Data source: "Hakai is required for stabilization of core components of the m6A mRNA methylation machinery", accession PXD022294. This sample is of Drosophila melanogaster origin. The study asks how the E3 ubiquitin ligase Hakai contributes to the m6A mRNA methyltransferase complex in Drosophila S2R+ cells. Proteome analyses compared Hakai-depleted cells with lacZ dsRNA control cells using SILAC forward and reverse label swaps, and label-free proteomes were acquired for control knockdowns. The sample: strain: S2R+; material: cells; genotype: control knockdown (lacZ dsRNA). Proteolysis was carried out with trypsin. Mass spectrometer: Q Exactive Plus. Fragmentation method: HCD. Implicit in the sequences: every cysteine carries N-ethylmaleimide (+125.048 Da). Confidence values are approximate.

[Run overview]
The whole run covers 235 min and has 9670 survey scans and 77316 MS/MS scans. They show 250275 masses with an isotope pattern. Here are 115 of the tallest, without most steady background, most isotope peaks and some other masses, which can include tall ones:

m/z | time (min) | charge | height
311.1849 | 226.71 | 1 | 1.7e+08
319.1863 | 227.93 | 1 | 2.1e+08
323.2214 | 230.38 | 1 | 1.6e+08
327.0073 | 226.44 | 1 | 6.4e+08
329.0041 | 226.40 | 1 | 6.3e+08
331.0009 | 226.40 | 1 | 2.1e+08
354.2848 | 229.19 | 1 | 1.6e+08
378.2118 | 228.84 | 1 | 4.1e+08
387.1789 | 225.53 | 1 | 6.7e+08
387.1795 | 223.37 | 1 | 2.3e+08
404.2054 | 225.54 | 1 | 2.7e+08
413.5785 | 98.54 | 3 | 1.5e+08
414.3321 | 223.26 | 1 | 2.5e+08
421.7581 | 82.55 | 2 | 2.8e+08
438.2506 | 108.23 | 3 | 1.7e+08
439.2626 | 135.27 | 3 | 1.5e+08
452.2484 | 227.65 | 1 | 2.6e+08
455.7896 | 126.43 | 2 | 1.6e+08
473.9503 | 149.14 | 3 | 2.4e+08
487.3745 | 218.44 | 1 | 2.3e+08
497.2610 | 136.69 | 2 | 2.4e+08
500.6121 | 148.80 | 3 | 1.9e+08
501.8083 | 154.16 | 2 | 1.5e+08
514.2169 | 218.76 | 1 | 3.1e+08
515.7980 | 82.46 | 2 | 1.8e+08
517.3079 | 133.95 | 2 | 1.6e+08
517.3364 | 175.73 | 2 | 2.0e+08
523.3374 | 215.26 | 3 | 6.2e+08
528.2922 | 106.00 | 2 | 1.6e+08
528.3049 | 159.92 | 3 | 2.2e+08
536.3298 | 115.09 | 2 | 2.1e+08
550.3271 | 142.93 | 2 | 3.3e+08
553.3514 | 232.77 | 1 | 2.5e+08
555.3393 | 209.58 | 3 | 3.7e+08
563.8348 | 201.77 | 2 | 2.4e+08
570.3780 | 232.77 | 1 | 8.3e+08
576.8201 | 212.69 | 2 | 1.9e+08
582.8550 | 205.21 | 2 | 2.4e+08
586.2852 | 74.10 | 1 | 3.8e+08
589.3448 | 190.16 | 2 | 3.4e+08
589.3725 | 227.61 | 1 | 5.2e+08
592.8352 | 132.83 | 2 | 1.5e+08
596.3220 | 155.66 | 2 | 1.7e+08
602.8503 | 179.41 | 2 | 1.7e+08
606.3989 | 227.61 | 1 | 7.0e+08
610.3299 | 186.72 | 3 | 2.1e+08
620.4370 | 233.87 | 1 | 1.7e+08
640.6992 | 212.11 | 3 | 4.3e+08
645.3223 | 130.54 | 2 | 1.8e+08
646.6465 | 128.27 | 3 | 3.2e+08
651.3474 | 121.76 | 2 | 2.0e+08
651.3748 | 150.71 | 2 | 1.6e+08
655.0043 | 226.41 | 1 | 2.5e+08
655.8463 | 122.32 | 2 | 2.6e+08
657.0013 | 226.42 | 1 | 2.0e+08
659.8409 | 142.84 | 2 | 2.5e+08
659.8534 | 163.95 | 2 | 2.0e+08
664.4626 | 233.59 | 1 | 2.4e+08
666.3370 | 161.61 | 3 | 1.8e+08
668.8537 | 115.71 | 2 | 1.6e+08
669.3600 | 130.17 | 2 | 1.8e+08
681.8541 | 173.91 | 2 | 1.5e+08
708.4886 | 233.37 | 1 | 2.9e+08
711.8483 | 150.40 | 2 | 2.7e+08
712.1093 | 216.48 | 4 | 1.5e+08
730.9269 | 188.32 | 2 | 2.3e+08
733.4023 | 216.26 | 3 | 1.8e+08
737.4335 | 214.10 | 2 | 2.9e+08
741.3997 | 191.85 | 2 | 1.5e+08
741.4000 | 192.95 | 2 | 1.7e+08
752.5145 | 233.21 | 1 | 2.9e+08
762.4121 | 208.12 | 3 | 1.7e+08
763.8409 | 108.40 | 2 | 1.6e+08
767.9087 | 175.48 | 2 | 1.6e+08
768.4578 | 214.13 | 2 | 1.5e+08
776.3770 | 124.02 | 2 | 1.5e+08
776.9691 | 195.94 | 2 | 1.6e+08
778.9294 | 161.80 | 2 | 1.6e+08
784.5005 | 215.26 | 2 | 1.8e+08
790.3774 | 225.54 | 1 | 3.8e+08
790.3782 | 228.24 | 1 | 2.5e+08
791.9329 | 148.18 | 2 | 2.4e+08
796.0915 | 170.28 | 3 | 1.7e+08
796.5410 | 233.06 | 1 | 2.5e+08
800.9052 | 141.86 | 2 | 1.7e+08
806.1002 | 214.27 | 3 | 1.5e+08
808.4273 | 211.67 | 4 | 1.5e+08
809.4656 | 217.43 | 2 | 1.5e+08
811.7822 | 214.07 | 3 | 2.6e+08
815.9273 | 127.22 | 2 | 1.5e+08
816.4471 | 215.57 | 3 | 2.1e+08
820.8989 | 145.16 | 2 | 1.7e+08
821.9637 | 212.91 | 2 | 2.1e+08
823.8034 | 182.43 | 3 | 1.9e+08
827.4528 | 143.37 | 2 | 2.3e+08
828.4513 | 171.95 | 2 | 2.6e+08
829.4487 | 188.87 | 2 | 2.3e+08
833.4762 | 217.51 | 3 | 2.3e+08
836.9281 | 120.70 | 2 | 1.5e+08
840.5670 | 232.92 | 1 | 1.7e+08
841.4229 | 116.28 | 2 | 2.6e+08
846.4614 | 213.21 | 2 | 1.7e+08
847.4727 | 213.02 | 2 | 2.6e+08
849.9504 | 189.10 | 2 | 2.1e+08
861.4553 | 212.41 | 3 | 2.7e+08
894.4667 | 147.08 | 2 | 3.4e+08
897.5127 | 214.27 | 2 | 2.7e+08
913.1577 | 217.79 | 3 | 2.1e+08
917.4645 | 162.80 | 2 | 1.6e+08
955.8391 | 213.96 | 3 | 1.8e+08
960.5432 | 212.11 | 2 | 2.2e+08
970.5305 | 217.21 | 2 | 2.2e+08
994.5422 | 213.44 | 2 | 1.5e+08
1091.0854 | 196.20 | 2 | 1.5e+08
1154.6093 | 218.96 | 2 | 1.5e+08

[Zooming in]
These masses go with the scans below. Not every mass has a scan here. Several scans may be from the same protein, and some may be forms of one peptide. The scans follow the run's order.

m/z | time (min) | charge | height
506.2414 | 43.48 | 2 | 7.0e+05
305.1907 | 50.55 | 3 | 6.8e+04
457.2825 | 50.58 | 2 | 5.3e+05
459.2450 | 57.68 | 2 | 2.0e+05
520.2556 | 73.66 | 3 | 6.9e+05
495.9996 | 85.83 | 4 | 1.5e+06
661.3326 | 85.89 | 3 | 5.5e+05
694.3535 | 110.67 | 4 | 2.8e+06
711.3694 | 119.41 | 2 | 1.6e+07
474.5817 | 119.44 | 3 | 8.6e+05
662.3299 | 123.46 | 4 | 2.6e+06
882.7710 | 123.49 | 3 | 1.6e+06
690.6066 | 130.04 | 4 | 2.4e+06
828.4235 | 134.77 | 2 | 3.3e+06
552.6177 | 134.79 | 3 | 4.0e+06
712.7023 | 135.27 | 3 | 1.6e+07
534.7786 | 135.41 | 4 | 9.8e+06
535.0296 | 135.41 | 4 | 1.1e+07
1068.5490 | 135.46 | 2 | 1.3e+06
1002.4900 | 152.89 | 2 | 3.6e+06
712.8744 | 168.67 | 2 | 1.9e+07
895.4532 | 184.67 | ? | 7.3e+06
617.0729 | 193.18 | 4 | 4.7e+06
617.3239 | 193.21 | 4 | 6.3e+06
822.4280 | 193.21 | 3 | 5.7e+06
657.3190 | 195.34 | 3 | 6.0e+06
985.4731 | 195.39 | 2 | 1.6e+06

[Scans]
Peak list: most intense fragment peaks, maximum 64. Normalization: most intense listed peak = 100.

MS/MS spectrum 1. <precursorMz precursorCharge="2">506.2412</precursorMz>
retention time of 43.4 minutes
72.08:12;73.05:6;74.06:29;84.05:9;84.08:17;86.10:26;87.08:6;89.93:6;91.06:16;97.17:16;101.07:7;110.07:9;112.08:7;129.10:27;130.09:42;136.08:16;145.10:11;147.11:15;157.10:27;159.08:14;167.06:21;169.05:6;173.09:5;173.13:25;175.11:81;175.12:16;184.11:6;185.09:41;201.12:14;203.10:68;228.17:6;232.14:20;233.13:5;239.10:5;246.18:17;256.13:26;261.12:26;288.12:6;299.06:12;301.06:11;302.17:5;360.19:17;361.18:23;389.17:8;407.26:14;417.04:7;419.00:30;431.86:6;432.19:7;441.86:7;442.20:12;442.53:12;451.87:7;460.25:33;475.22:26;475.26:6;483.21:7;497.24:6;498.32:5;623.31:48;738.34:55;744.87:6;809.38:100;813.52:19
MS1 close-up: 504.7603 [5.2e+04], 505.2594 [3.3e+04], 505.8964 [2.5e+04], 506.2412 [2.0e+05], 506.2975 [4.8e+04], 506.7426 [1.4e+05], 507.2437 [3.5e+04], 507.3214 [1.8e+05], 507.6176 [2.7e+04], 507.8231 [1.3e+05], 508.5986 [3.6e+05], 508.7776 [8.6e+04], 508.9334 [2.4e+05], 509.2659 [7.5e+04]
Best match: TTADYVEGR - high
Assignments:
m/z 72.08: imm. V
m/z 74.06: a1
m/z 84.05: imm. E-H2O
m/z 136.08: imm. Y
m/z 145.10: int(TA-CO)
m/z 173.09: int(TA)
m/z 175.11: a2
m/z 175.12: y1
m/z 185.09: b2-H2O
m/z 203.10: b2
m/z 232.14: y2
m/z 256.13: b3-H2O
m/z 288.12: int(TAD)
m/z 361.18: y3
m/z 389.17: b4
m/z 460.25: y4
m/z 497.24: precursor-H2O++
m/z 623.31: y5
m/z 738.34: y6
m/z 809.38: y7

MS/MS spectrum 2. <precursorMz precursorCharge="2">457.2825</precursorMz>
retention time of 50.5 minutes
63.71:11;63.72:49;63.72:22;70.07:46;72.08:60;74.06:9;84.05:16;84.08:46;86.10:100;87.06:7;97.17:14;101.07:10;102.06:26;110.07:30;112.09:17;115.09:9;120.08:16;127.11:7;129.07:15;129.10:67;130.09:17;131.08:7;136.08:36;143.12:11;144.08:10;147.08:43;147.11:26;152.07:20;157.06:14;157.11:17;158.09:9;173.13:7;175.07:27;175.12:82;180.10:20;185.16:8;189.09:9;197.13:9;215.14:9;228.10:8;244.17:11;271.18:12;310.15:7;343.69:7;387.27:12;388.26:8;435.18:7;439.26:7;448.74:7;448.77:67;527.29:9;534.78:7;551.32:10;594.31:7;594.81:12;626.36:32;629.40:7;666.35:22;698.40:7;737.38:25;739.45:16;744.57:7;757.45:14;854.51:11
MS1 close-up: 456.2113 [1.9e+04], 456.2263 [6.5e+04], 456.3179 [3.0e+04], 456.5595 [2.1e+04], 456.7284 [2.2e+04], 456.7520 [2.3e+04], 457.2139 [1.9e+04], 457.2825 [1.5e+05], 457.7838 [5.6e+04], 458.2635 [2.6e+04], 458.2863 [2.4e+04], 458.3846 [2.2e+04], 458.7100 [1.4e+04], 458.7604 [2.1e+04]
Best match: RQIEVLR - fairly high
Assignments:
m/z 72.08: imm. V
m/z 84.05: imm. E-H2O
m/z 86.10: imm. L/I
m/z 101.07: imm. Q
m/z 102.06: imm. E
m/z 112.09: imm. R-NH3
m/z 157.11: y1-H2O
m/z 158.09: y1-NH3
m/z 175.12: y1
m/z 271.18: y2-NH3
m/z 387.27: y3
m/z 448.77: precursor-NH3++
m/z 527.29: b4
m/z 626.36: b5
m/z 629.40: y5
m/z 739.45: b6
m/z 757.45: y6
Likely co-fragmented peptide: SSADYAGLK (2+), giving y1 147.11, b2 175.07, y4 388.26, y5 551.32, y6 666.35, y7 737.38

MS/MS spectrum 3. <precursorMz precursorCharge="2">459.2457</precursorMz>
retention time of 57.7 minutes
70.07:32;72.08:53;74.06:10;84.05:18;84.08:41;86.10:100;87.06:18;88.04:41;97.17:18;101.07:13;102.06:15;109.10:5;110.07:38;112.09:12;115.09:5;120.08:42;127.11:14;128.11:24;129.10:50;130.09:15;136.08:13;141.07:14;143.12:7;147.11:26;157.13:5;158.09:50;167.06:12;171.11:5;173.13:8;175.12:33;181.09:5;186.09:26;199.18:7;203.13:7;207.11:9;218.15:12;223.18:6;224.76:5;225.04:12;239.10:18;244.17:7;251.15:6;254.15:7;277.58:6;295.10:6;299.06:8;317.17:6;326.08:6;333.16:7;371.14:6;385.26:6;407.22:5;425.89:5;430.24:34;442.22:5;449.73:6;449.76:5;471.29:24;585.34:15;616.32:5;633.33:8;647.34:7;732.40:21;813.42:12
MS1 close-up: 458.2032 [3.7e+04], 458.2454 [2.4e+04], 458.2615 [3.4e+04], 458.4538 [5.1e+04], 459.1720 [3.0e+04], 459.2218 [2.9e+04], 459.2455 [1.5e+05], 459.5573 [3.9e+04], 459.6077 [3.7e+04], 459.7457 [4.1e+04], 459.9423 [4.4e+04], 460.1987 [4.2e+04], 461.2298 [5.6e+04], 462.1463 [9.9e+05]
Best match: NAFNPGVAK - high
Assignments:
m/z 70.07: imm. P
m/z 72.08: imm. V
m/z 84.08: imm. K-NH3
m/z 87.06: a1
m/z 120.08: imm. F
m/z 129.10: y1-H2O
m/z 130.09: y1-NH3
m/z 147.11: y1
m/z 158.09: a2
m/z 186.09: b2
m/z 218.15: y2
m/z 254.15: int(PGV)
m/z 333.16: b3
m/z 471.29: y5
m/z 585.34: y6
m/z 732.40: y7

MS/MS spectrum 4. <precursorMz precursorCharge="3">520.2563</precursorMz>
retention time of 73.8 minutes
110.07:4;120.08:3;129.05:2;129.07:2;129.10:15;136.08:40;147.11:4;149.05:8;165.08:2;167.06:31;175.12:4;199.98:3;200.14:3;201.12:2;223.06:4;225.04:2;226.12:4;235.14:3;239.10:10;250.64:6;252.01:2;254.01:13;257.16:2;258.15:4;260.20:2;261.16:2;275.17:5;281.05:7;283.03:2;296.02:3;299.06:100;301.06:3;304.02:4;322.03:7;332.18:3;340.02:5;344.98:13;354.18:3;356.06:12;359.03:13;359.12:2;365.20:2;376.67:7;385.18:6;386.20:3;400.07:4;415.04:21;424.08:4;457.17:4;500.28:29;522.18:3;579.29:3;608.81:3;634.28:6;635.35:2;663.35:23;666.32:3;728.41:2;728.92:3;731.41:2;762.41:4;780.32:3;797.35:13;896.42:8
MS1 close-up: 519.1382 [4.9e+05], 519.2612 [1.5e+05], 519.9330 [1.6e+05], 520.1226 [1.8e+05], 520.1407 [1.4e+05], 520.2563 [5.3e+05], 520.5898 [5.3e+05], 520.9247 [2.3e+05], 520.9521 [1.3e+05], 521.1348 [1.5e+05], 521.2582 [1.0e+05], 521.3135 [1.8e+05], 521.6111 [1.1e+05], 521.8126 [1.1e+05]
Best match: FKDDQYVYPQQK - high
Assignments:
m/z 120.08: imm. F
m/z 129.10: y1-H2O
m/z 136.08: imm. Y
m/z 147.11: y1
m/z 250.64: y4++
m/z 257.16: y2-H2O
m/z 258.15: y2-NH3
m/z 275.17: y2
m/z 332.18: y5++
m/z 354.18: int(PQQ)
m/z 359.12: int(DDQ)
m/z 386.20: y3-NH3
m/z 500.28: y4
m/z 522.18: int(DDQY)
m/z 634.28: b5
m/z 663.35: y5
m/z 762.41: y6
m/z 780.32: b6-NH3
m/z 797.35: b6
m/z 896.42: b7

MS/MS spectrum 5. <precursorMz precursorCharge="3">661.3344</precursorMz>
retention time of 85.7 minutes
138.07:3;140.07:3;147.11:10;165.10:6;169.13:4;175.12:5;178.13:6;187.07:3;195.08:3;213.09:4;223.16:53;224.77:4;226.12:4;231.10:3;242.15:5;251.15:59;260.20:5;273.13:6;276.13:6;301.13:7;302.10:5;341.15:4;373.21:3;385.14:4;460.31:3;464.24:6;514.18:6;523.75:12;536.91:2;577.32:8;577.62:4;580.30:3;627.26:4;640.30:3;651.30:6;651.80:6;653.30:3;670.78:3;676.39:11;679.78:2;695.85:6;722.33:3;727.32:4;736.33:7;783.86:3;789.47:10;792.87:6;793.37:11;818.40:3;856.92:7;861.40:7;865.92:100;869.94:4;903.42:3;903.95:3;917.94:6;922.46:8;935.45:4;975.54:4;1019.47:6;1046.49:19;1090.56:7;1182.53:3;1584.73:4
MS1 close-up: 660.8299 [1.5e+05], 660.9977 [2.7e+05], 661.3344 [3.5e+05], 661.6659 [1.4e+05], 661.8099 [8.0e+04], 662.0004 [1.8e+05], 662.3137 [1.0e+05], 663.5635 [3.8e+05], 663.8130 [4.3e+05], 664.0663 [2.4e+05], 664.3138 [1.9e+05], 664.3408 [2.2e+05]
Best match: HLPQDEYEHTRDSLIK with an M+1 precursor - medium
Assignments:
m/z 147.11: y1
m/z 223.16: a2
m/z 226.12: int(PQ)
m/z 251.15: b2
m/z 260.20: y2
m/z 341.15: int(PQD)
m/z 460.31: y4
m/z 577.62: y14+++
m/z 695.85: y11++
m/z 856.92: y14-H2O++
m/z 861.40: b14++
m/z 865.92: y14++
m/z 917.94: b15++
m/z 922.46: y15++

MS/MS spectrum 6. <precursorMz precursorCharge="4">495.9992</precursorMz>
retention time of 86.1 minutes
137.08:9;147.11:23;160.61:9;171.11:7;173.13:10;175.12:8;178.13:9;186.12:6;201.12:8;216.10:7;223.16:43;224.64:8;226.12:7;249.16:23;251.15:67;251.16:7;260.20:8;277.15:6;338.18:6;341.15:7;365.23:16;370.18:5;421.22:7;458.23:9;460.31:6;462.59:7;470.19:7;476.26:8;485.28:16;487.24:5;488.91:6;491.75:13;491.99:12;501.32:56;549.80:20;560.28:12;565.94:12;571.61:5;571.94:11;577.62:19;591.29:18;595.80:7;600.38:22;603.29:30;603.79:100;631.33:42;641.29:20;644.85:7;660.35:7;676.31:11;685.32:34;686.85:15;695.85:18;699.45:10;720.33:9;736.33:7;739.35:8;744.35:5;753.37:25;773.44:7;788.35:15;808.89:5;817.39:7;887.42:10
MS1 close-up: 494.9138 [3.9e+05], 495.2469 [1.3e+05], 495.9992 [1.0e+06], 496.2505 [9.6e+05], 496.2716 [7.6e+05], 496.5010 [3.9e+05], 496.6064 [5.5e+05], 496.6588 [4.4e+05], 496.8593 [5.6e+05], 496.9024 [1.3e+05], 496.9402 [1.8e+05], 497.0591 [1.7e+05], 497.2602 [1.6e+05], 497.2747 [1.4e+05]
Best match: HLPQDEYEHTRDSLIK - high
Assignments:
m/z 147.11: y1
m/z 223.16: a2
m/z 251.15: b2
m/z 260.20: y2
m/z 341.15: int(PQD)
m/z 421.22: y10+++
m/z 460.31: y4
m/z 470.19: int(PQDE)
m/z 476.26: b4
m/z 485.28: y8++
m/z 491.75: precursor-NH3++++
m/z 491.99: precursor-NH3++++ iso1
m/z 549.80: y9++
m/z 577.62: y14+++
m/z 591.29: b5
m/z 631.33: y10++
m/z 686.85: y11-H2O++
m/z 695.85: y11++
m/z 720.33: b6
m/z 744.35: y12-H2O++
m/z 753.37: y12++
m/z 808.89: y13-NH3++
m/z 817.39: y13++

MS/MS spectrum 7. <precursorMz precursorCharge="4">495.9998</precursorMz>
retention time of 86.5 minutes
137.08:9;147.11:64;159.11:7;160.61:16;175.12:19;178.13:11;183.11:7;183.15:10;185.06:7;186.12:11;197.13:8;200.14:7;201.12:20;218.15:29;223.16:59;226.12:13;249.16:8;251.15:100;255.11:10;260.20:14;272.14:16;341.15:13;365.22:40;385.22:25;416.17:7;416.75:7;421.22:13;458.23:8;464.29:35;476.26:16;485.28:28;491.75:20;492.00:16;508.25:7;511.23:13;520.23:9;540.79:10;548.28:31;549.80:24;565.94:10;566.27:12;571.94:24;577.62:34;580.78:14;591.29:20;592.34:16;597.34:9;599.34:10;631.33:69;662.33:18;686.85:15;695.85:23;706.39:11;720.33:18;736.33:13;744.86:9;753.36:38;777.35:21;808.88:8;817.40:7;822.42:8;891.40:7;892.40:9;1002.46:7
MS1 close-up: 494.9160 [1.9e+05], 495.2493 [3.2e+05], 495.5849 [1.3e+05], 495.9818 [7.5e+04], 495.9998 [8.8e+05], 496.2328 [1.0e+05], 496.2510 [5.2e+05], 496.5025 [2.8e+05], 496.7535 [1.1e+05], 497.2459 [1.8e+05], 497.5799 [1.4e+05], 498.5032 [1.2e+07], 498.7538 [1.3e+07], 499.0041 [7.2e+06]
The same precursor as scan 6 and at about the same time. Shared peaks include scan 6's y8++, y9++, y10++, y10+++, y11++, y12++, y13++ and y14+++.
Best match: HLPQDEYEHTRDSLIK - high
Assignments:
m/z 147.11: y1
m/z 183.11: int(SL-H2O)
m/z 201.12: int(SL)
m/z 223.16: a2
m/z 226.12: int(PQ)
m/z 251.15: b2
m/z 260.20: y2
m/z 272.14: int(RD)
m/z 341.15: int(PQD)
m/z 416.75: y7++
m/z 421.22: y10+++
m/z 476.26: b4
m/z 485.28: y8++
m/z 491.75: precursor-NH3++++
m/z 492.00: precursor-NH3++++ iso1
m/z 540.79: y9-H2O++
m/z 549.80: y9++
m/z 577.62: y14+++
m/z 591.29: b5
m/z 631.33: y10++
m/z 686.85: y11-H2O++
m/z 695.85: y11++
m/z 720.33: b6
m/z 753.36: y12++
m/z 808.88: y13-NH3++
m/z 817.40: y13++

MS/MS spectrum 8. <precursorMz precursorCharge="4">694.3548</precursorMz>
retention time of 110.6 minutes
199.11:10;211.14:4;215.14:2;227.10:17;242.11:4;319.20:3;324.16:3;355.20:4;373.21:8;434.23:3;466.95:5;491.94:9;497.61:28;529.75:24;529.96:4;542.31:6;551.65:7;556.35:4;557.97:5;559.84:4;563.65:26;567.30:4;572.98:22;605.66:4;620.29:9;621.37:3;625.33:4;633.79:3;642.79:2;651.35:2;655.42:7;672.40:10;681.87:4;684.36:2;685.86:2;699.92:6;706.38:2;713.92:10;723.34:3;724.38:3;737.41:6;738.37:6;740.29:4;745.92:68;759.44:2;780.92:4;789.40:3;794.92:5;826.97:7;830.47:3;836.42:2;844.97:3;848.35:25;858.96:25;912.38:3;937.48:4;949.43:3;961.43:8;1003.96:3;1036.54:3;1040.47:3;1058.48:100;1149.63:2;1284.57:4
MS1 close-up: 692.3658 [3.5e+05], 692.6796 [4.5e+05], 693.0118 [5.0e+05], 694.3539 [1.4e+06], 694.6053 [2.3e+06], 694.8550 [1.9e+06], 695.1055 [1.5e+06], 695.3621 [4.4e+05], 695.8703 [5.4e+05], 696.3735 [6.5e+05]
Best match: KLSVQVIGHRPAGM(+15.99)PEPLCGEDTAK - high
Assignments:
m/z 199.11: int(PE-CO)
m/z 211.14: int(PL)
m/z 227.10: int(PE)
m/z 319.20: y3
m/z 324.16: int(PEP)
m/z 434.23: y4
m/z 497.61: b14+++
m/z 529.75: y9++
m/z 529.96: b15+++
m/z 556.35: b5
m/z 559.84: b10++
m/z 572.98: b16+++
m/z 620.29: y6
m/z 633.79: y11-H2O++
m/z 642.79: y11++
m/z 655.42: b6
m/z 672.40: b13++
m/z 737.41: b14-NH3++
m/z 740.29: int(PLCGED)
m/z 745.92: b14++
m/z 848.35: y7
m/z 858.96: b16++
m/z 961.43: y8
m/z 1003.96: y18++
m/z 1040.47: y9-H2O
m/z 1058.48: y9
m/z 1284.57: y11

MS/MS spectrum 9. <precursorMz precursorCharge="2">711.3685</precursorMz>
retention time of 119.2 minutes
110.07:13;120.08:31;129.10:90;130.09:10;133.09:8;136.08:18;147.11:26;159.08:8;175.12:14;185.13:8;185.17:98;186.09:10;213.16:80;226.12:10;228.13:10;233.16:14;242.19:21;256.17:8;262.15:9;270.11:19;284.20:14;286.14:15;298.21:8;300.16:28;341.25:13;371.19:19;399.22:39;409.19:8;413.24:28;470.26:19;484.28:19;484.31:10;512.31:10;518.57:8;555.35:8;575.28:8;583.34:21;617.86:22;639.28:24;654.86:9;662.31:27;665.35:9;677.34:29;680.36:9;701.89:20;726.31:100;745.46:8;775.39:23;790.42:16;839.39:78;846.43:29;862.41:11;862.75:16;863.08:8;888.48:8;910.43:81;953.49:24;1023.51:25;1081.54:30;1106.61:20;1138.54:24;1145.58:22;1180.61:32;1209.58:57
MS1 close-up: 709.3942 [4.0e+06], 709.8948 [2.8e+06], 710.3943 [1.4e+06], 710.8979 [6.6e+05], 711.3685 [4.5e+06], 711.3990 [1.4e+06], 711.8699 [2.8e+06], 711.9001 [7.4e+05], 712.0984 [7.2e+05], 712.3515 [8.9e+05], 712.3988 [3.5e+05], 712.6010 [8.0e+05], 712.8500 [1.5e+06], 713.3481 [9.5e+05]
Best match: LVADLALSTEM(+15.99)SR - high
Assignments:
m/z 175.12: y1
m/z 185.13: int(LA)
m/z 185.17: a2
m/z 213.16: b2
m/z 262.15: y2
m/z 284.20: b3
m/z 286.14: int(VAD)
m/z 298.21: int(LAL)
m/z 300.16: int(ADL)
m/z 371.19: int(ADLA)
m/z 399.22: b4
m/z 409.19: y3
m/z 413.24: int(DLAL)
m/z 484.31: a5
m/z 512.31: b5
m/z 555.35: a6
m/z 575.28: y5-CH4SO
m/z 583.34: b6
m/z 639.28: y5
m/z 662.31: y6-CH4SO
m/z 726.31: y6
m/z 775.39: y7-CH4SO
m/z 839.39: y7
m/z 846.43: y8-CH4SO
m/z 910.43: y8
m/z 1023.51: y9
m/z 1138.54: y10
m/z 1145.58: y11-CH4SO
m/z 1209.58: y11

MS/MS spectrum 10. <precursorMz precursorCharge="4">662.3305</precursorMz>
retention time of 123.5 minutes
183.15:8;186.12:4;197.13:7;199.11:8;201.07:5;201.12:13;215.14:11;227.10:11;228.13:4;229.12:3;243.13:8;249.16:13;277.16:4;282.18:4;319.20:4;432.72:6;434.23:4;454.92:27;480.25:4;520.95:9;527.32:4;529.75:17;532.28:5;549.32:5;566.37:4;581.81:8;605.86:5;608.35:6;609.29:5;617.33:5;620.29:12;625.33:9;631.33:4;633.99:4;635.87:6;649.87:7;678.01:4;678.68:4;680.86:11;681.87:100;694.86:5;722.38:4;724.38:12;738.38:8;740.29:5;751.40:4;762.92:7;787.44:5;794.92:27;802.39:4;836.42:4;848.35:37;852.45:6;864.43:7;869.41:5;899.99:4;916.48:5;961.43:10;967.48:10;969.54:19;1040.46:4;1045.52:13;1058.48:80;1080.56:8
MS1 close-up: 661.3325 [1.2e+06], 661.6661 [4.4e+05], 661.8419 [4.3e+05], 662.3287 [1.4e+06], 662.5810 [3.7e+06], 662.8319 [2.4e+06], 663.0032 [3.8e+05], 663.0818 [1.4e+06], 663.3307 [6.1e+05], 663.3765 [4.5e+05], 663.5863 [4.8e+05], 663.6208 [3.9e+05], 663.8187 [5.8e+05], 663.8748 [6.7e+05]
Against scan 8, this peptide measures about 128.10 Da lighter. Shared peaks include scan 8's y3, y4, y6, y7, y8, y9 and y9++. Shifted by that mass, divided by the ion's charge: scan 8's b6 to 527.32 (b5 here), b13++ to 608.35 (b12++ here), b14++ to 681.87 (b13++ here), b14+++ to 454.92 (b13+++ here), b16++ to 794.92 (b15++ here).
Best match: LSVQVIGHRPAGM(+15.99)PEPLCGEDTAK - fairly high
Assignments:
m/z 199.11: int(PE-CO)
m/z 201.12: b2
m/z 227.10: int(PE)
m/z 228.13: int(VQ)
m/z 282.18: b3-H2O
m/z 319.20: y3
m/z 434.23: y4
m/z 454.92: b13+++
m/z 527.32: b5
m/z 529.75: y9++
m/z 608.35: b12++
m/z 620.29: y6
m/z 681.87: b13++
m/z 740.29: int(PLCGED)
m/z 794.92: b15++
m/z 848.35: y7
m/z 899.99: b17++
m/z 961.43: y8
m/z 1058.48: y9

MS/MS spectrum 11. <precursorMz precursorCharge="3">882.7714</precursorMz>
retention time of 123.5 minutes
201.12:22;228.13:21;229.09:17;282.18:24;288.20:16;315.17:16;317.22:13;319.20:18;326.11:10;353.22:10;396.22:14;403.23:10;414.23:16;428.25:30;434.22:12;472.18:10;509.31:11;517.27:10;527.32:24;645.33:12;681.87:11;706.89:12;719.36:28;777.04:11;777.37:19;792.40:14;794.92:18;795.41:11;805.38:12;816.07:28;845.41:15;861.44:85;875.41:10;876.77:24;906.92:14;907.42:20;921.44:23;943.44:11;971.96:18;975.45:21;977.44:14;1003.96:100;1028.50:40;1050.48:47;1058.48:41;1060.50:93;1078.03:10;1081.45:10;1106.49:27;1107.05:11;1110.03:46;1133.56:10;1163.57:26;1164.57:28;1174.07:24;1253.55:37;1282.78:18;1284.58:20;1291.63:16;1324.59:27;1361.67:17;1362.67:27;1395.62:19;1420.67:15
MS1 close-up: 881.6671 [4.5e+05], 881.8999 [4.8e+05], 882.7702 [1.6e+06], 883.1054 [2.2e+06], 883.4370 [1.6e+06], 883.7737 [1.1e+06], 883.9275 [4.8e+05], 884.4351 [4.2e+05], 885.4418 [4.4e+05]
Same neutral mass as scan 10, in a different charge state and at about the same time. Shared peaks include scan 10's b2, b5, b13++, b15++, y3, y4 and y9.
Best match: LSVQVIGHRPAGM(+15.99)PEPLCGEDTAK - fairly high
Assignments:
m/z 201.12: b2
m/z 228.13: int(VQ)
m/z 282.18: b3-H2O
m/z 315.17: int(SVQ)
m/z 319.20: y3
m/z 414.23: int(SVQV)
m/z 428.25: b4
m/z 434.22: y4
m/z 509.31: b5-H2O
m/z 527.32: b5
m/z 681.87: b13++
m/z 794.92: b15++
m/z 816.07: y22+++
m/z 861.44: precursor-CH4SO+++
m/z 876.77: precursor-H2O+++
m/z 906.92: y16++
m/z 907.42: y16++ iso1
m/z 943.44: y17-CH4SO++
m/z 971.96: y18-CH4SO++
m/z 975.45: y17++
m/z 1003.96: y18++
m/z 1028.50: y19-CH4SO++
m/z 1058.48: y9
m/z 1060.50: y19++
m/z 1078.03: y20-CH4SO++
m/z 1107.05: b20++
m/z 1110.03: y20++
m/z 1164.57: b21++
m/z 1174.07: y21++
m/z 1284.58: y11
Likely co-fragmented peptide: VASIAAFEEEPSDSVSK (2+), giving y7 719.36, y9 977.44, y10 1106.49, y11 1253.55, y12 1324.59, y13 1395.62

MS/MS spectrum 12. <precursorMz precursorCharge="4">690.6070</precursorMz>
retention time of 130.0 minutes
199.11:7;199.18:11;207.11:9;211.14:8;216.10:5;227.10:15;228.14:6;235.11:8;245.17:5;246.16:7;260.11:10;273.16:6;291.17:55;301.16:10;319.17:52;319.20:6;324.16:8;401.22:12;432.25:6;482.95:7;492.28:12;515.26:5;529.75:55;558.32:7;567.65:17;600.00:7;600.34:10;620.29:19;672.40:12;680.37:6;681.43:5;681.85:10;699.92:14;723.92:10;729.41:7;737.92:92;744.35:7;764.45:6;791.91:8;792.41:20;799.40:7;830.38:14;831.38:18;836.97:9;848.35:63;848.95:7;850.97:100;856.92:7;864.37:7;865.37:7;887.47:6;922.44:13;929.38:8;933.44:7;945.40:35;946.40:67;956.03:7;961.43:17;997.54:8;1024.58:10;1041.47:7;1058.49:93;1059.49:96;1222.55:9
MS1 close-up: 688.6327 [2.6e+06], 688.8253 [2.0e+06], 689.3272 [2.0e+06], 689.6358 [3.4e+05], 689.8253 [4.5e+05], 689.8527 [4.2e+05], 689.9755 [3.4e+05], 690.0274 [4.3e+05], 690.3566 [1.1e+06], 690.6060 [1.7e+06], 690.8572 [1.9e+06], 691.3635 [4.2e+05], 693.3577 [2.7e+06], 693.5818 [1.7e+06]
Best match: KLSVQVIGHRPAGMPEPLCGEDTAK with an M+1 precursor - fairly high
Assignments:
m/z 199.11: int(PE-CO)
m/z 211.14: int(PL)
m/z 227.10: int(PE)
m/z 228.14: int(VQ)
m/z 260.11: int(AGM)
m/z 319.20: y3
m/z 324.16: int(PEP)
m/z 492.28: b14+++
m/z 529.75: y9++
m/z 567.65: b16+++
m/z 600.00: b17+++
m/z 600.34: b17+++ iso1
m/z 620.29: y6
m/z 672.40: b13++
m/z 729.41: b14-NH3++
m/z 737.92: b14++
m/z 848.35: y7
m/z 850.97: b16++
m/z 956.03: b18++
m/z 961.43: y8
m/z 1058.49: y9
m/z 1059.49: y9 iso1

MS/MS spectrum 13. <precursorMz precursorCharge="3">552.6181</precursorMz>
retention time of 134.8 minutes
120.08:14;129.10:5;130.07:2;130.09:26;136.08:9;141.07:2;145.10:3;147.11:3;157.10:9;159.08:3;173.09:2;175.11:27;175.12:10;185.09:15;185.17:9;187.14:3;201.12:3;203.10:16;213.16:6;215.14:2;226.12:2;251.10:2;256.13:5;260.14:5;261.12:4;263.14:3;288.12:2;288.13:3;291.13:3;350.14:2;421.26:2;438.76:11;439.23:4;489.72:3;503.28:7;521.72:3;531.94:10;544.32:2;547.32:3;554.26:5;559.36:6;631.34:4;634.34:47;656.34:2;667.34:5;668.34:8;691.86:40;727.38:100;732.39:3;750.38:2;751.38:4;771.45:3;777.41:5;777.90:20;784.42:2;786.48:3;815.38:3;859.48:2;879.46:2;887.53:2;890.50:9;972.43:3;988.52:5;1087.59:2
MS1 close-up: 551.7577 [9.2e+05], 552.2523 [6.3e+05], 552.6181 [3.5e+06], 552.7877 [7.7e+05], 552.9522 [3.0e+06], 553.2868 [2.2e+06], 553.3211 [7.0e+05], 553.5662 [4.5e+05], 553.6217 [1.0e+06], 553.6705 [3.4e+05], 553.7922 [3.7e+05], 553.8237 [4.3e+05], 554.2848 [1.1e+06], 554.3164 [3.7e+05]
Best match: TTADYVEGRIEVFR - high
Assignments:
m/z 120.08: imm. F
m/z 136.08: imm. Y
m/z 145.10: int(TA-CO)
m/z 173.09: int(TA)
m/z 175.11: a2
m/z 175.12: y1
m/z 185.09: b2-H2O
m/z 203.10: b2
m/z 256.13: b3-H2O
m/z 263.14: int(YV)
m/z 288.12: int(TAD)
m/z 350.14: int(ADY)
m/z 421.26: y3
m/z 438.76: y7++
m/z 503.28: y8++
m/z 634.34: y10++
m/z 691.86: y11++
m/z 727.38: y12++
m/z 777.90: y13++
m/z 859.48: y7-NH3
m/z 988.52: y8-NH3
m/z 1087.59: y9-NH3

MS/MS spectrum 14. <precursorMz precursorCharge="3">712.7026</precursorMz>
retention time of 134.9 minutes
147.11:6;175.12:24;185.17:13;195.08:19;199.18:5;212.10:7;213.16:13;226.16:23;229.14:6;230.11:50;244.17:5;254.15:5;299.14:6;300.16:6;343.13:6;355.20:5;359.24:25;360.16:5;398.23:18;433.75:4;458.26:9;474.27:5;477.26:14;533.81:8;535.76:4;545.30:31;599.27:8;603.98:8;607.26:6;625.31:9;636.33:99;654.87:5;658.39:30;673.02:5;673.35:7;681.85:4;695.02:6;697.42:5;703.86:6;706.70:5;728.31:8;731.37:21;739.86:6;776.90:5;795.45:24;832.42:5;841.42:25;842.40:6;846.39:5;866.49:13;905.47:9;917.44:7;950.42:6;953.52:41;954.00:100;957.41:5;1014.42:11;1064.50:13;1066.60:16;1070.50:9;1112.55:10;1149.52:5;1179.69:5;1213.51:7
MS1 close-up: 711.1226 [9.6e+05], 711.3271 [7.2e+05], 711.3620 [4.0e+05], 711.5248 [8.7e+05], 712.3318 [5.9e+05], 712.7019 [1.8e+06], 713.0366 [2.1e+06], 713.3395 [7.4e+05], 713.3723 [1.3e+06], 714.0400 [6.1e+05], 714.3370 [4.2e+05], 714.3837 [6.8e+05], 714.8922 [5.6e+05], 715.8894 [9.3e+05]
Best match: TQPKEEDELISAHIADAIR - high
Assignments:
m/z 175.12: y1
m/z 212.10: b2-H2O
m/z 226.16: int(PK)
m/z 230.11: b2
m/z 300.16: int(IAD)
m/z 355.20: int(PKE)
m/z 359.24: y3
m/z 398.23: y7++
m/z 433.75: y8++
m/z 474.27: y4
m/z 477.26: y9++
m/z 533.81: y10++
m/z 535.76: b9++
m/z 545.30: y5
m/z 599.27: int(PKEED)
m/z 603.98: y16+++
m/z 636.33: y17+++
m/z 654.87: y12++
m/z 658.39: y6
m/z 703.86: y13-NH3++
m/z 706.70: precursor-H2O+++
m/z 728.31: int(PKEEDE)
m/z 739.86: b13++
m/z 776.90: y14++
m/z 795.45: y7
m/z 832.42: y15-H2O++
m/z 841.42: y15++
m/z 866.49: y8
m/z 905.47: y16++
m/z 953.52: y9
m/z 954.00: y17++
m/z 957.41: b8
m/z 1066.60: y10
m/z 1070.50: b9
m/z 1179.69: y11

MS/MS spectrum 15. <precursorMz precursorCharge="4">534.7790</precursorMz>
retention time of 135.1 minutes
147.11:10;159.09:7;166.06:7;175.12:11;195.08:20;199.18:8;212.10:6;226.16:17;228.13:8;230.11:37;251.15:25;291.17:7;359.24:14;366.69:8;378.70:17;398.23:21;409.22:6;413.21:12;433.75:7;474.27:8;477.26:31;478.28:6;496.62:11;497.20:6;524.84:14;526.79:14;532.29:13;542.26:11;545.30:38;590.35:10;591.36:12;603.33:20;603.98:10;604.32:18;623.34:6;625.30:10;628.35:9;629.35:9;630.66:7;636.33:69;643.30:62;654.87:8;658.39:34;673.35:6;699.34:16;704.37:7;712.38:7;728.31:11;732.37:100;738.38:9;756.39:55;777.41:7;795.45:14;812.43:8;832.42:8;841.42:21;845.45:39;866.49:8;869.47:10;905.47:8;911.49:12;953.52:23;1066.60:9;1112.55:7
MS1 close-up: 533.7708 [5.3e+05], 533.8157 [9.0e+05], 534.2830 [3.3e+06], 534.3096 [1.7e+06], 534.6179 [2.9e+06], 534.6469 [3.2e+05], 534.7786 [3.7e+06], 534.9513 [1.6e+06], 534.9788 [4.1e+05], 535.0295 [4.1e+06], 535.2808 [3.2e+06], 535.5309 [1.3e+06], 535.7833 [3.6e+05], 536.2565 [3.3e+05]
Same neutral mass as scan 14, at another charge and at about the same time. Recurring here: that scan's y9, y9++, y10, y12++, y15++, y16++, y16+++ and y17+++.
Best match: TQPKEEDELISAHIADAIR - high
Assignments:
m/z 175.12: y1
m/z 212.10: b2-H2O
m/z 228.13: b4++
m/z 230.11: b2
m/z 359.24: y3
m/z 398.23: y7++
m/z 409.22: int(ISAH)
m/z 433.75: y8++
m/z 474.27: y4
m/z 477.26: y9++
m/z 545.30: y5
m/z 590.35: y11++
m/z 603.98: y16+++
m/z 604.32: y16+++ iso1
m/z 636.33: y17+++
m/z 654.87: y12++
m/z 658.39: y6
m/z 712.38: y13++
m/z 728.31: int(PKEEDE)
m/z 795.45: y7
m/z 832.42: y15-H2O++
m/z 841.42: y15++
m/z 866.49: y8
m/z 905.47: y16++
m/z 953.52: y9
m/z 1066.60: y10
Likely co-fragmented peptide: DRLFAEILTEHEK (3+), giving y1 147.11, y3 413.21, b4 532.29, y4 542.26, b5 603.33, y5 643.30, b6 732.37, y6 756.39, b7 845.45, y7 869.47

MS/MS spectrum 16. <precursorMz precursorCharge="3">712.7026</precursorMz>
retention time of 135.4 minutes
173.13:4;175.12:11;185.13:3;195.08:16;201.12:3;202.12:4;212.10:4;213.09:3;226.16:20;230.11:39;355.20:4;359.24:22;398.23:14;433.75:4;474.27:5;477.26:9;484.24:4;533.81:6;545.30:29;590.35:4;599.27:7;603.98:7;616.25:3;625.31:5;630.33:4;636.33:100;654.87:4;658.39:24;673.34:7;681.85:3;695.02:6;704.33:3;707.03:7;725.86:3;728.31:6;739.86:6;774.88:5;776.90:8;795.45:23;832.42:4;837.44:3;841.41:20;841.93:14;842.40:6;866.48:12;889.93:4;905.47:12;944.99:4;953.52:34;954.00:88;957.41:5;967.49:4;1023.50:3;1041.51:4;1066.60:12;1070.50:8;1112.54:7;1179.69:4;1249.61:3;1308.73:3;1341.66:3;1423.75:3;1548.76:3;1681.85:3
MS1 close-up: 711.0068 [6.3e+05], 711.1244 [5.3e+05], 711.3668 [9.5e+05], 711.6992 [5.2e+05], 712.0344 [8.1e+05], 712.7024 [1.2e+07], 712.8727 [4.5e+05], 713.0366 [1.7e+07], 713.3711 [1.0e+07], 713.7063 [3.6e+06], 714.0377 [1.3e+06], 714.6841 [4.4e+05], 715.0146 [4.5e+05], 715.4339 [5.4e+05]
Same precursor as scan 14 and at about the same time. The peaks in common include scan 14's y10++, y11, y12++, y14++, y16++, y16+++, y17++ and y17+++.
Best match: TQPKEEDELISAHIADAIR - high
Assignments:
m/z 173.13: int(IS-CO)
m/z 175.12: y1
m/z 185.13: int(IA)
m/z 201.12: int(IS)
m/z 202.12: a2
m/z 212.10: b2-H2O
m/z 213.09: b2-NH3
m/z 226.16: int(PK)
m/z 230.11: b2
m/z 355.20: int(PKE)
m/z 359.24: y3
m/z 398.23: y7++
m/z 433.75: y8++
m/z 474.27: y4
m/z 477.26: y9++
m/z 484.24: int(PKEE)
m/z 533.81: y10++
m/z 545.30: y5
m/z 590.35: y11++
m/z 599.27: int(PKEED)
m/z 603.98: y16+++
m/z 636.33: y17+++
m/z 654.87: y12++
m/z 658.39: y6
m/z 707.03: precursor-NH3+++
m/z 728.31: int(PKEEDE)
m/z 739.86: b13++
m/z 776.90: y14++
m/z 795.45: y7
m/z 832.42: y15-H2O++
m/z 866.48: y8
m/z 905.47: y16++
m/z 944.99: y17-H2O++
m/z 953.52: y9
m/z 954.00: y17++
m/z 957.41: b8
m/z 1066.60: y10
m/z 1070.50: b9
m/z 1179.69: y11
m/z 1308.73: y12
m/z 1341.66: b12
m/z 1423.75: y13
m/z 1681.85: y15

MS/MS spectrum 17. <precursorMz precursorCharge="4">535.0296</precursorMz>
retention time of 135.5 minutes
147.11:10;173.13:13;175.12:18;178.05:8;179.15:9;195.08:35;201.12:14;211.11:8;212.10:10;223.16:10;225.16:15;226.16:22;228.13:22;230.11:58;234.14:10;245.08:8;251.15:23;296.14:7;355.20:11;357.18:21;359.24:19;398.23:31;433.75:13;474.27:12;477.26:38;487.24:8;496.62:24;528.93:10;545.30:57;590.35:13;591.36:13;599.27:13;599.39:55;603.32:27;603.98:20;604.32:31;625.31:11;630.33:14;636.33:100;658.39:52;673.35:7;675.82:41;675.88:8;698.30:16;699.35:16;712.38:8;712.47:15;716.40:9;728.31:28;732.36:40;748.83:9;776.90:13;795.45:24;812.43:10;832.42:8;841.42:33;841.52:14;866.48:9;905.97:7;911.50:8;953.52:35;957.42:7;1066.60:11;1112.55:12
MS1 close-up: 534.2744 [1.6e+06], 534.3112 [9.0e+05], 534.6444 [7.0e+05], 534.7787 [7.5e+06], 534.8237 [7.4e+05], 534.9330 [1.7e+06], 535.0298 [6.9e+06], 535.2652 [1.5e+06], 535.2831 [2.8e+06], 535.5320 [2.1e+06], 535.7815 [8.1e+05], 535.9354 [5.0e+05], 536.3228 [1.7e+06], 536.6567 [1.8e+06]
Best match: TQPKEEDELISAHIADAIR with an M+1 precursor - high
Assignments:
m/z 173.13: int(IS-CO)
m/z 175.12: y1
m/z 201.12: int(IS)
m/z 212.10: b2-H2O
m/z 223.16: int(HI-CO)
m/z 226.16: int(PK)
m/z 228.13: b4++
m/z 230.11: b2
m/z 245.08: int(ED)
m/z 251.15: int(HI)
m/z 296.14: int(SAH)
m/z 355.20: int(PKE)
m/z 357.18: b6++
m/z 359.24: y3
m/z 398.23: y7++
m/z 433.75: y8++
m/z 474.27: y4
m/z 477.26: y9++
m/z 545.30: y5
m/z 590.35: y11++
m/z 599.27: int(PKEED)
m/z 603.98: y16+++
m/z 604.32: y16+++ iso1
m/z 636.33: y17+++
m/z 658.39: y6
m/z 712.38: y13++
m/z 728.31: int(PKEEDE)
m/z 776.90: y14++
m/z 795.45: y7
m/z 832.42: y15-H2O++
m/z 841.42: y15++
m/z 866.48: y8
m/z 953.52: y9
m/z 957.42: b8
m/z 1066.60: y10

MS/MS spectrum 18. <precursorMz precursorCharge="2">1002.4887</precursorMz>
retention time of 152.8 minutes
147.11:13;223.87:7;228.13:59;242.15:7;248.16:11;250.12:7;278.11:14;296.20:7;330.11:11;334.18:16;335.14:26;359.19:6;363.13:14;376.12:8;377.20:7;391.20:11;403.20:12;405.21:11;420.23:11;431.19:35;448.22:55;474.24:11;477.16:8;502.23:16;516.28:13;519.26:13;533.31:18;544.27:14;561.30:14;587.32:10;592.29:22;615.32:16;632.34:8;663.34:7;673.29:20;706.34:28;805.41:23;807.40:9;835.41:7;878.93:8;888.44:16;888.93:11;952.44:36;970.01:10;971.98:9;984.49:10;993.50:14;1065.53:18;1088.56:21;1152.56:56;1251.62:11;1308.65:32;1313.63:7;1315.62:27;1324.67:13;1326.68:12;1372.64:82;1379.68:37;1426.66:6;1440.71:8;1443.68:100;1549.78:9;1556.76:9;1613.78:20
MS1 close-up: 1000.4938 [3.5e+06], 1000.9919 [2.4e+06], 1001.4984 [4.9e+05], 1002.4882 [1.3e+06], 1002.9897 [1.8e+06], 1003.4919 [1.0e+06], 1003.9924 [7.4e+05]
Best match: LNYGIAGYSIM(+15.99)VNSQETK - high
Assignments:
m/z 147.11: y1
m/z 228.13: b2
m/z 242.15: int(GIA)
m/z 248.16: y2
m/z 250.12: int(NY-CO)
m/z 278.11: int(NY)
m/z 334.18: int(YGI)
m/z 335.14: int(NYG)
m/z 359.19: y3-H2O
m/z 377.20: y3
m/z 391.20: b3
m/z 405.21: int(YGIA)
m/z 420.23: a4
m/z 431.19: b4-NH3
m/z 448.22: b4
m/z 474.24: int(IM(+15.99)VN)
m/z 533.31: a5
m/z 544.27: b5-NH3
m/z 561.30: b5
m/z 592.29: y5
m/z 615.32: b6-NH3
m/z 632.34: b6
m/z 706.34: y6
m/z 805.41: y7
m/z 835.41: b8-NH3
m/z 888.44: y8-CH4SO
m/z 888.93: y16++
m/z 952.44: y8
m/z 1065.53: y9
m/z 1088.56: y10-CH4SO
m/z 1152.56: y10
m/z 1251.62: y11-CH4SO
m/z 1308.65: y12-CH4SO
m/z 1315.62: y11
m/z 1372.64: y12
m/z 1379.68: y13-CH4SO
m/z 1426.66: y13-NH3
m/z 1443.68: y13
m/z 1549.78: y15-CH4SO
m/z 1556.76: y14
m/z 1613.78: y15

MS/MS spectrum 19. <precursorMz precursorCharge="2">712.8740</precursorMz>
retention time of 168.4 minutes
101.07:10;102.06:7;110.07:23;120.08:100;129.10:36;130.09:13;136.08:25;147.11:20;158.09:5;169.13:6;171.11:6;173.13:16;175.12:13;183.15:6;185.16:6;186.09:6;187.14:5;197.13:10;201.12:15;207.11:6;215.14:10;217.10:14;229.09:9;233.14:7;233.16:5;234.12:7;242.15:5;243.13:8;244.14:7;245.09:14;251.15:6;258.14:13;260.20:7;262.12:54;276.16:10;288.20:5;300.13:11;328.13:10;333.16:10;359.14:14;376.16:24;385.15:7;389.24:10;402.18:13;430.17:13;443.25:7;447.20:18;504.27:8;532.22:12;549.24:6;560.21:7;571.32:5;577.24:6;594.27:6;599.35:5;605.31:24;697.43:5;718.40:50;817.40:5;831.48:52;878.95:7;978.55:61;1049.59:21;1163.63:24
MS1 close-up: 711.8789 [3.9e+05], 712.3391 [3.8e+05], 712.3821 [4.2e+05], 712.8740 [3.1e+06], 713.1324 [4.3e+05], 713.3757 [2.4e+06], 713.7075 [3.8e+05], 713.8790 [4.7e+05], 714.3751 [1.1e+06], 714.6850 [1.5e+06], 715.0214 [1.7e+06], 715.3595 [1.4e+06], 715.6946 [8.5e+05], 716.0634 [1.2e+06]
Best match: FNNAFIITDIEK - high
Assignments:
m/z 102.06: imm. E
m/z 120.08: imm. F
m/z 129.10: y1-H2O
m/z 130.09: y1-NH3
m/z 147.11: y1
m/z 158.09: int(NA-CO)
m/z 186.09: int(NA)
m/z 187.14: int(IT-CO)
m/z 197.13: int(IT-H2O)
m/z 215.14: int(IT)
m/z 229.09: int(NN)
m/z 234.12: a2
m/z 243.13: int(IE)
m/z 245.09: b2-NH3
m/z 258.14: y2-H2O
m/z 262.12: b2
m/z 276.16: y2
m/z 300.13: int(NNA)
m/z 333.16: int(NAF)
m/z 359.14: b3-NH3
m/z 376.16: b3
m/z 389.24: y3
m/z 430.17: b4-NH3
m/z 443.25: int(IITD)
m/z 447.20: b4
m/z 504.27: y4
m/z 577.24: b5-NH3
m/z 594.27: b5
m/z 605.31: y5
m/z 718.40: y6
m/z 831.48: y7
m/z 978.55: y8
m/z 1049.59: y9
m/z 1163.63: y10

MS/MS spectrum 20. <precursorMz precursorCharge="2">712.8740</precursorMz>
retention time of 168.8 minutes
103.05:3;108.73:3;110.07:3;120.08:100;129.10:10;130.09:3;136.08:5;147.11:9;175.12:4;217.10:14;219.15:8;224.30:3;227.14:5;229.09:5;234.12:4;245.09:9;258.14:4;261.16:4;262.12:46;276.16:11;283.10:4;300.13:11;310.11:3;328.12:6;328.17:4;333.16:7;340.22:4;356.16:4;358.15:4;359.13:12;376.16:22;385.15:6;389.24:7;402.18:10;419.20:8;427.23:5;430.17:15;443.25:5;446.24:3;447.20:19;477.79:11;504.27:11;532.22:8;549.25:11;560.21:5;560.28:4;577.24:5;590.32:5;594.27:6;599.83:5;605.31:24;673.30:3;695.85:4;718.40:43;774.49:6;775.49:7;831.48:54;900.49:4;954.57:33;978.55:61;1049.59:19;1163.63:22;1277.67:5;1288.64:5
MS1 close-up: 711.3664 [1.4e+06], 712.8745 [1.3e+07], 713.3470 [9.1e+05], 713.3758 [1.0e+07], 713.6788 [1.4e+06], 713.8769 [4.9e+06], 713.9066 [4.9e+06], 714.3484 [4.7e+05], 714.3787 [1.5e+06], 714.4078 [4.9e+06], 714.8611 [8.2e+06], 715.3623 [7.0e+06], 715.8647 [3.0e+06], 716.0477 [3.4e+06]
The same precursor as scan 19 and at about the same time. Recurring here: scan 19's y3, y4, y5, y6, y7, y8, y9 and y10.
Best match: FNNAFIITDIEK - high
Assignments:
m/z 120.08: imm. F
m/z 129.10: y1-H2O
m/z 130.09: y1-NH3
m/z 147.11: y1
m/z 229.09: int(NN)
m/z 234.12: a2
m/z 245.09: b2-NH3
m/z 258.14: y2-H2O
m/z 261.16: int(FI)
m/z 262.12: b2
m/z 276.16: y2
m/z 300.13: int(NNA)
m/z 333.16: int(NAF)
m/z 358.15: b3-H2O
m/z 359.13: b3-NH3
m/z 376.16: b3
m/z 389.24: y3
m/z 419.20: a4
m/z 430.17: b4-NH3
m/z 443.25: int(IITD)
m/z 446.24: int(NAFI)
m/z 447.20: b4
m/z 504.27: y4
m/z 577.24: b5-NH3
m/z 594.27: b5
m/z 605.31: y5
m/z 718.40: y6
m/z 831.48: y7
m/z 978.55: y8
m/z 1049.59: y9
m/z 1163.63: y10
m/z 1277.67: y11

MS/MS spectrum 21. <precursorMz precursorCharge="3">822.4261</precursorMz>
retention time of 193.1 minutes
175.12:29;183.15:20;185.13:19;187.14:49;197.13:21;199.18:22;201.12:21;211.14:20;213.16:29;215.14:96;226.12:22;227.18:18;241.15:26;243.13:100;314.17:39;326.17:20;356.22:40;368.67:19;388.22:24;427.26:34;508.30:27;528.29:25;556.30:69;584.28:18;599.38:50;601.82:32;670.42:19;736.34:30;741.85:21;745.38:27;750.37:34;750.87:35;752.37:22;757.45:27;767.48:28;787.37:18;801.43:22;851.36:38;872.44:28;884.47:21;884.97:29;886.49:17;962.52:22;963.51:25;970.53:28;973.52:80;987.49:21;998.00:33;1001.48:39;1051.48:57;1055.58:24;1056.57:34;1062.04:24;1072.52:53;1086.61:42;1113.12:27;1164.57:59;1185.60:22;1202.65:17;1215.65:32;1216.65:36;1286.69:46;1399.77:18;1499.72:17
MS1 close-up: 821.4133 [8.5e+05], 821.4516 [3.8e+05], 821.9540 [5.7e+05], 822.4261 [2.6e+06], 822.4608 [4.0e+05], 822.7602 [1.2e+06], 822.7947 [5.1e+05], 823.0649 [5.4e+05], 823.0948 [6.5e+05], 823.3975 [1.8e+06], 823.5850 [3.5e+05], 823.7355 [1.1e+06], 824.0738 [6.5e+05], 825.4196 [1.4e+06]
Best match: TLQKDEIINFVISIDGDNM(+15.99)RK - fairly high
Assignments:
m/z 187.14: a2
m/z 197.13: b2-H2O
m/z 215.14: b2
m/z 326.17: b3-NH3
m/z 356.22: int(EII)
m/z 368.67: y6++
m/z 528.29: b9++
m/z 601.82: b10++
m/z 736.34: y6
m/z 787.37: y7-CH4SO
m/z 851.36: y7
m/z 884.97: b16-H2O++
m/z 987.49: y9-CH4SO
m/z 998.00: y17++
m/z 1051.48: y9
m/z 1055.58: b9
m/z 1062.04: y18++
m/z 1164.57: y10
m/z 1202.65: b10

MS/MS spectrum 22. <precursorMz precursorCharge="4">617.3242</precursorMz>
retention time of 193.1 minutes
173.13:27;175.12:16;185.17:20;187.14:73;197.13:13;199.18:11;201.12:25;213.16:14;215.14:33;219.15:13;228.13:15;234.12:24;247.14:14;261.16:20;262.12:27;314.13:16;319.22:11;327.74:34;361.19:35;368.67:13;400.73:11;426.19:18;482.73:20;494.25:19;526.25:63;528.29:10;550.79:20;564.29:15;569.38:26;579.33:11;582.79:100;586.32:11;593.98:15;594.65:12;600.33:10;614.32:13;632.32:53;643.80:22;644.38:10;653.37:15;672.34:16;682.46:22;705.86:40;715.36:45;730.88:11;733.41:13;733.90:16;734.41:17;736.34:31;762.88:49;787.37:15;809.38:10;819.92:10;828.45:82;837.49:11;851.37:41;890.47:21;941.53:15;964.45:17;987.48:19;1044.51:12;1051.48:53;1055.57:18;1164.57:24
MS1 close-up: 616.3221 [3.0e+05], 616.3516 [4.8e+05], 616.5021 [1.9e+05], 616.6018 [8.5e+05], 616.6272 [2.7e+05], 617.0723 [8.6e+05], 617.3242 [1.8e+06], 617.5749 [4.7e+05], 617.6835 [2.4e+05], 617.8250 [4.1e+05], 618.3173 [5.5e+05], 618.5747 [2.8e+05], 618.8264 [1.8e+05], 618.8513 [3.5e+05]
Best match: TLQKDEIINFVISIDGDNM(+15.99)RK with an M+1 precursor - high
Assignments:
m/z 173.13: int(IS-CO)
m/z 185.17: int(VI-CO)
m/z 187.14: a2
m/z 197.13: b2-H2O
m/z 201.12: int(IS)
m/z 213.16: int(VI)
m/z 215.14: b2
m/z 219.15: int(FV-CO)
m/z 228.13: int(IN)
m/z 234.12: int(NF-CO)
m/z 247.14: int(FV)
m/z 262.12: int(NF)
m/z 361.19: int(NFV)
m/z 368.67: y6++
m/z 426.19: y7++
m/z 482.73: y8++
m/z 494.25: y9-CH4SO++
m/z 526.25: y9++
m/z 528.29: b9++
m/z 550.79: y10-CH4SO++
m/z 564.29: y4
m/z 582.79: y10++
m/z 586.32: b5
m/z 600.33: y11-CH4SO++
m/z 632.32: y11++
m/z 672.34: y6-CH4SO
m/z 705.86: y12++
m/z 715.36: b6
m/z 730.88: y13-CH4SO++
m/z 736.34: y6
m/z 762.88: y13++
m/z 787.37: y7-CH4SO
m/z 828.45: b7
m/z 851.37: y7
m/z 941.53: b8
m/z 964.45: y8
m/z 987.48: y9-CH4SO
m/z 1051.48: y9
m/z 1055.57: b9
m/z 1164.57: y10

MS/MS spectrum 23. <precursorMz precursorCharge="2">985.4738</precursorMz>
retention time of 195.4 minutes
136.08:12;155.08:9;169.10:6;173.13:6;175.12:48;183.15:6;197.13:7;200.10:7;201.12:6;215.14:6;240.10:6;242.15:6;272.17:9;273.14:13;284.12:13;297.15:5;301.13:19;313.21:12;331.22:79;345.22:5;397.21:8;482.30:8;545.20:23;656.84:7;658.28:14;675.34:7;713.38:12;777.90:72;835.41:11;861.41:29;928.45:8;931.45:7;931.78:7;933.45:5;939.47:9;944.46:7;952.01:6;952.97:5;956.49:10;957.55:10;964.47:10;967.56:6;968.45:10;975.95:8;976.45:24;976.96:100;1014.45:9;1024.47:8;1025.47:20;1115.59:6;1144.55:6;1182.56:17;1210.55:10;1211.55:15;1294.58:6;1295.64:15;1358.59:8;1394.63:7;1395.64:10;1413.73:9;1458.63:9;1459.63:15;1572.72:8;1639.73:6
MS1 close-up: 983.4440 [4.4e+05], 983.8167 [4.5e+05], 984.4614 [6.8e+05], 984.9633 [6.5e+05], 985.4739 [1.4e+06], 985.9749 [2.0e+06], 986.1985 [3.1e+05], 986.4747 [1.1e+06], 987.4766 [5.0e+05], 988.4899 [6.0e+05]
Best match: NWDEIINESYLFDRR - high
Assignments:
m/z 136.08: imm. Y
m/z 175.12: y1
m/z 273.14: a2
m/z 301.13: b2
m/z 313.21: y2-H2O
m/z 331.22: y2
m/z 545.20: b4
m/z 656.84: y10++
m/z 658.28: b5
m/z 713.38: y11++
m/z 777.90: y12++
m/z 835.41: y13++
m/z 928.45: y14++
m/z 939.47: y7-NH3
m/z 956.49: y7
m/z 976.96: precursor-NH3++
m/z 1014.45: b8
m/z 1182.56: y9-NH3
m/z 1295.64: y10-NH3
m/z 1639.73: b13

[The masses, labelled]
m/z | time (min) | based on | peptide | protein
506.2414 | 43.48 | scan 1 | TTADYVEGR | Nrd1
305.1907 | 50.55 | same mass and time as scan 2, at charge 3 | RQIEVLR | Nrd1
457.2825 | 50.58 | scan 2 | RQIEVLR | Nrd1
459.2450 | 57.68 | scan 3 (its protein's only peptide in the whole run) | NAFNPGVAK | SD04373p (Q8MRG2) (rests on one peptide)
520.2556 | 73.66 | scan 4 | FKDDQYVYPQQK | Nrd1
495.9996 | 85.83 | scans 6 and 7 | HLPQDEYEHTRDSLIK | Nrd1
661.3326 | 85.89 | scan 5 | HLPQDEYEHTRDSLIK with an M+1 precursor (uncertain) | Nrd1, if the peptide is right
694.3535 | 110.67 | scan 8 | KLSVQVIGHRPAGM(+15.99)PEPLCGEDTAK | Nrd1
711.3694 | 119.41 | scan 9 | LVADLALSTEM(+15.99)SR | Nrd1
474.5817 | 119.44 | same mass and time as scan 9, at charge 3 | LVADLALSTEM(+15.99)SR | Nrd1
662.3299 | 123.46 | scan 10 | LSVQVIGHRPAGM(+15.99)PEPLCGEDTAK | Nrd1
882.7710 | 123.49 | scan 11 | LSVQVIGHRPAGM(+15.99)PEPLCGEDTAK | Nrd1
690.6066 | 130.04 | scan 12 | KLSVQVIGHRPAGMPEPLCGEDTAK with an M+1 precursor | Nrd1
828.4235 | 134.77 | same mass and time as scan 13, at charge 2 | TTADYVEGRIEVFR | Nrd1
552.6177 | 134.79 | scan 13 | TTADYVEGRIEVFR | Nrd1
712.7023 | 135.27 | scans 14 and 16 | TQPKEEDELISAHIADAIR | Nrd1
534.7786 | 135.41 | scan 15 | TQPKEEDELISAHIADAIR | Nrd1
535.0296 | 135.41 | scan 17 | TQPKEEDELISAHIADAIR with an M+1 precursor | Nrd1
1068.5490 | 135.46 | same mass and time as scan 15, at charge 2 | TQPKEEDELISAHIADAIR | Nrd1
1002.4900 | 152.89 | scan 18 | LNYGIAGYSIM(+15.99)VNSQETK | Nrd1
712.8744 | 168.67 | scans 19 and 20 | FNNAFIITDIEK | Nrd1
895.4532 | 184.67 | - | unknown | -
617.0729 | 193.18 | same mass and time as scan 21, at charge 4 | TLQKDEIINFVISIDGDNM(+15.99)RK | Nrd1
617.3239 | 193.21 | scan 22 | TLQKDEIINFVISIDGDNM(+15.99)RK with an M+1 precursor | Nrd1
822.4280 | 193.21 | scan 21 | TLQKDEIINFVISIDGDNM(+15.99)RK | Nrd1
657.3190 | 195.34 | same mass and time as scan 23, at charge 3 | NWDEIINESYLFDRR | Nrd1
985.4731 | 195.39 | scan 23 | NWDEIINESYLFDRR | Nrd1

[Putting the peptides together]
- Scans 1, 2, 4, 6, 7, 8, 9, 10, 11, 12, 13, 14, 15, 16, 17, 18, 19, 20, 21, 22 and 23: 13 peptides of RE02581p (Nrd1, Q5U158). These scans cover residues 900-931, 940-955, 958-985, 987-1038 and 1103-1145 of its 1147 residues. Scan 5 may belong here too.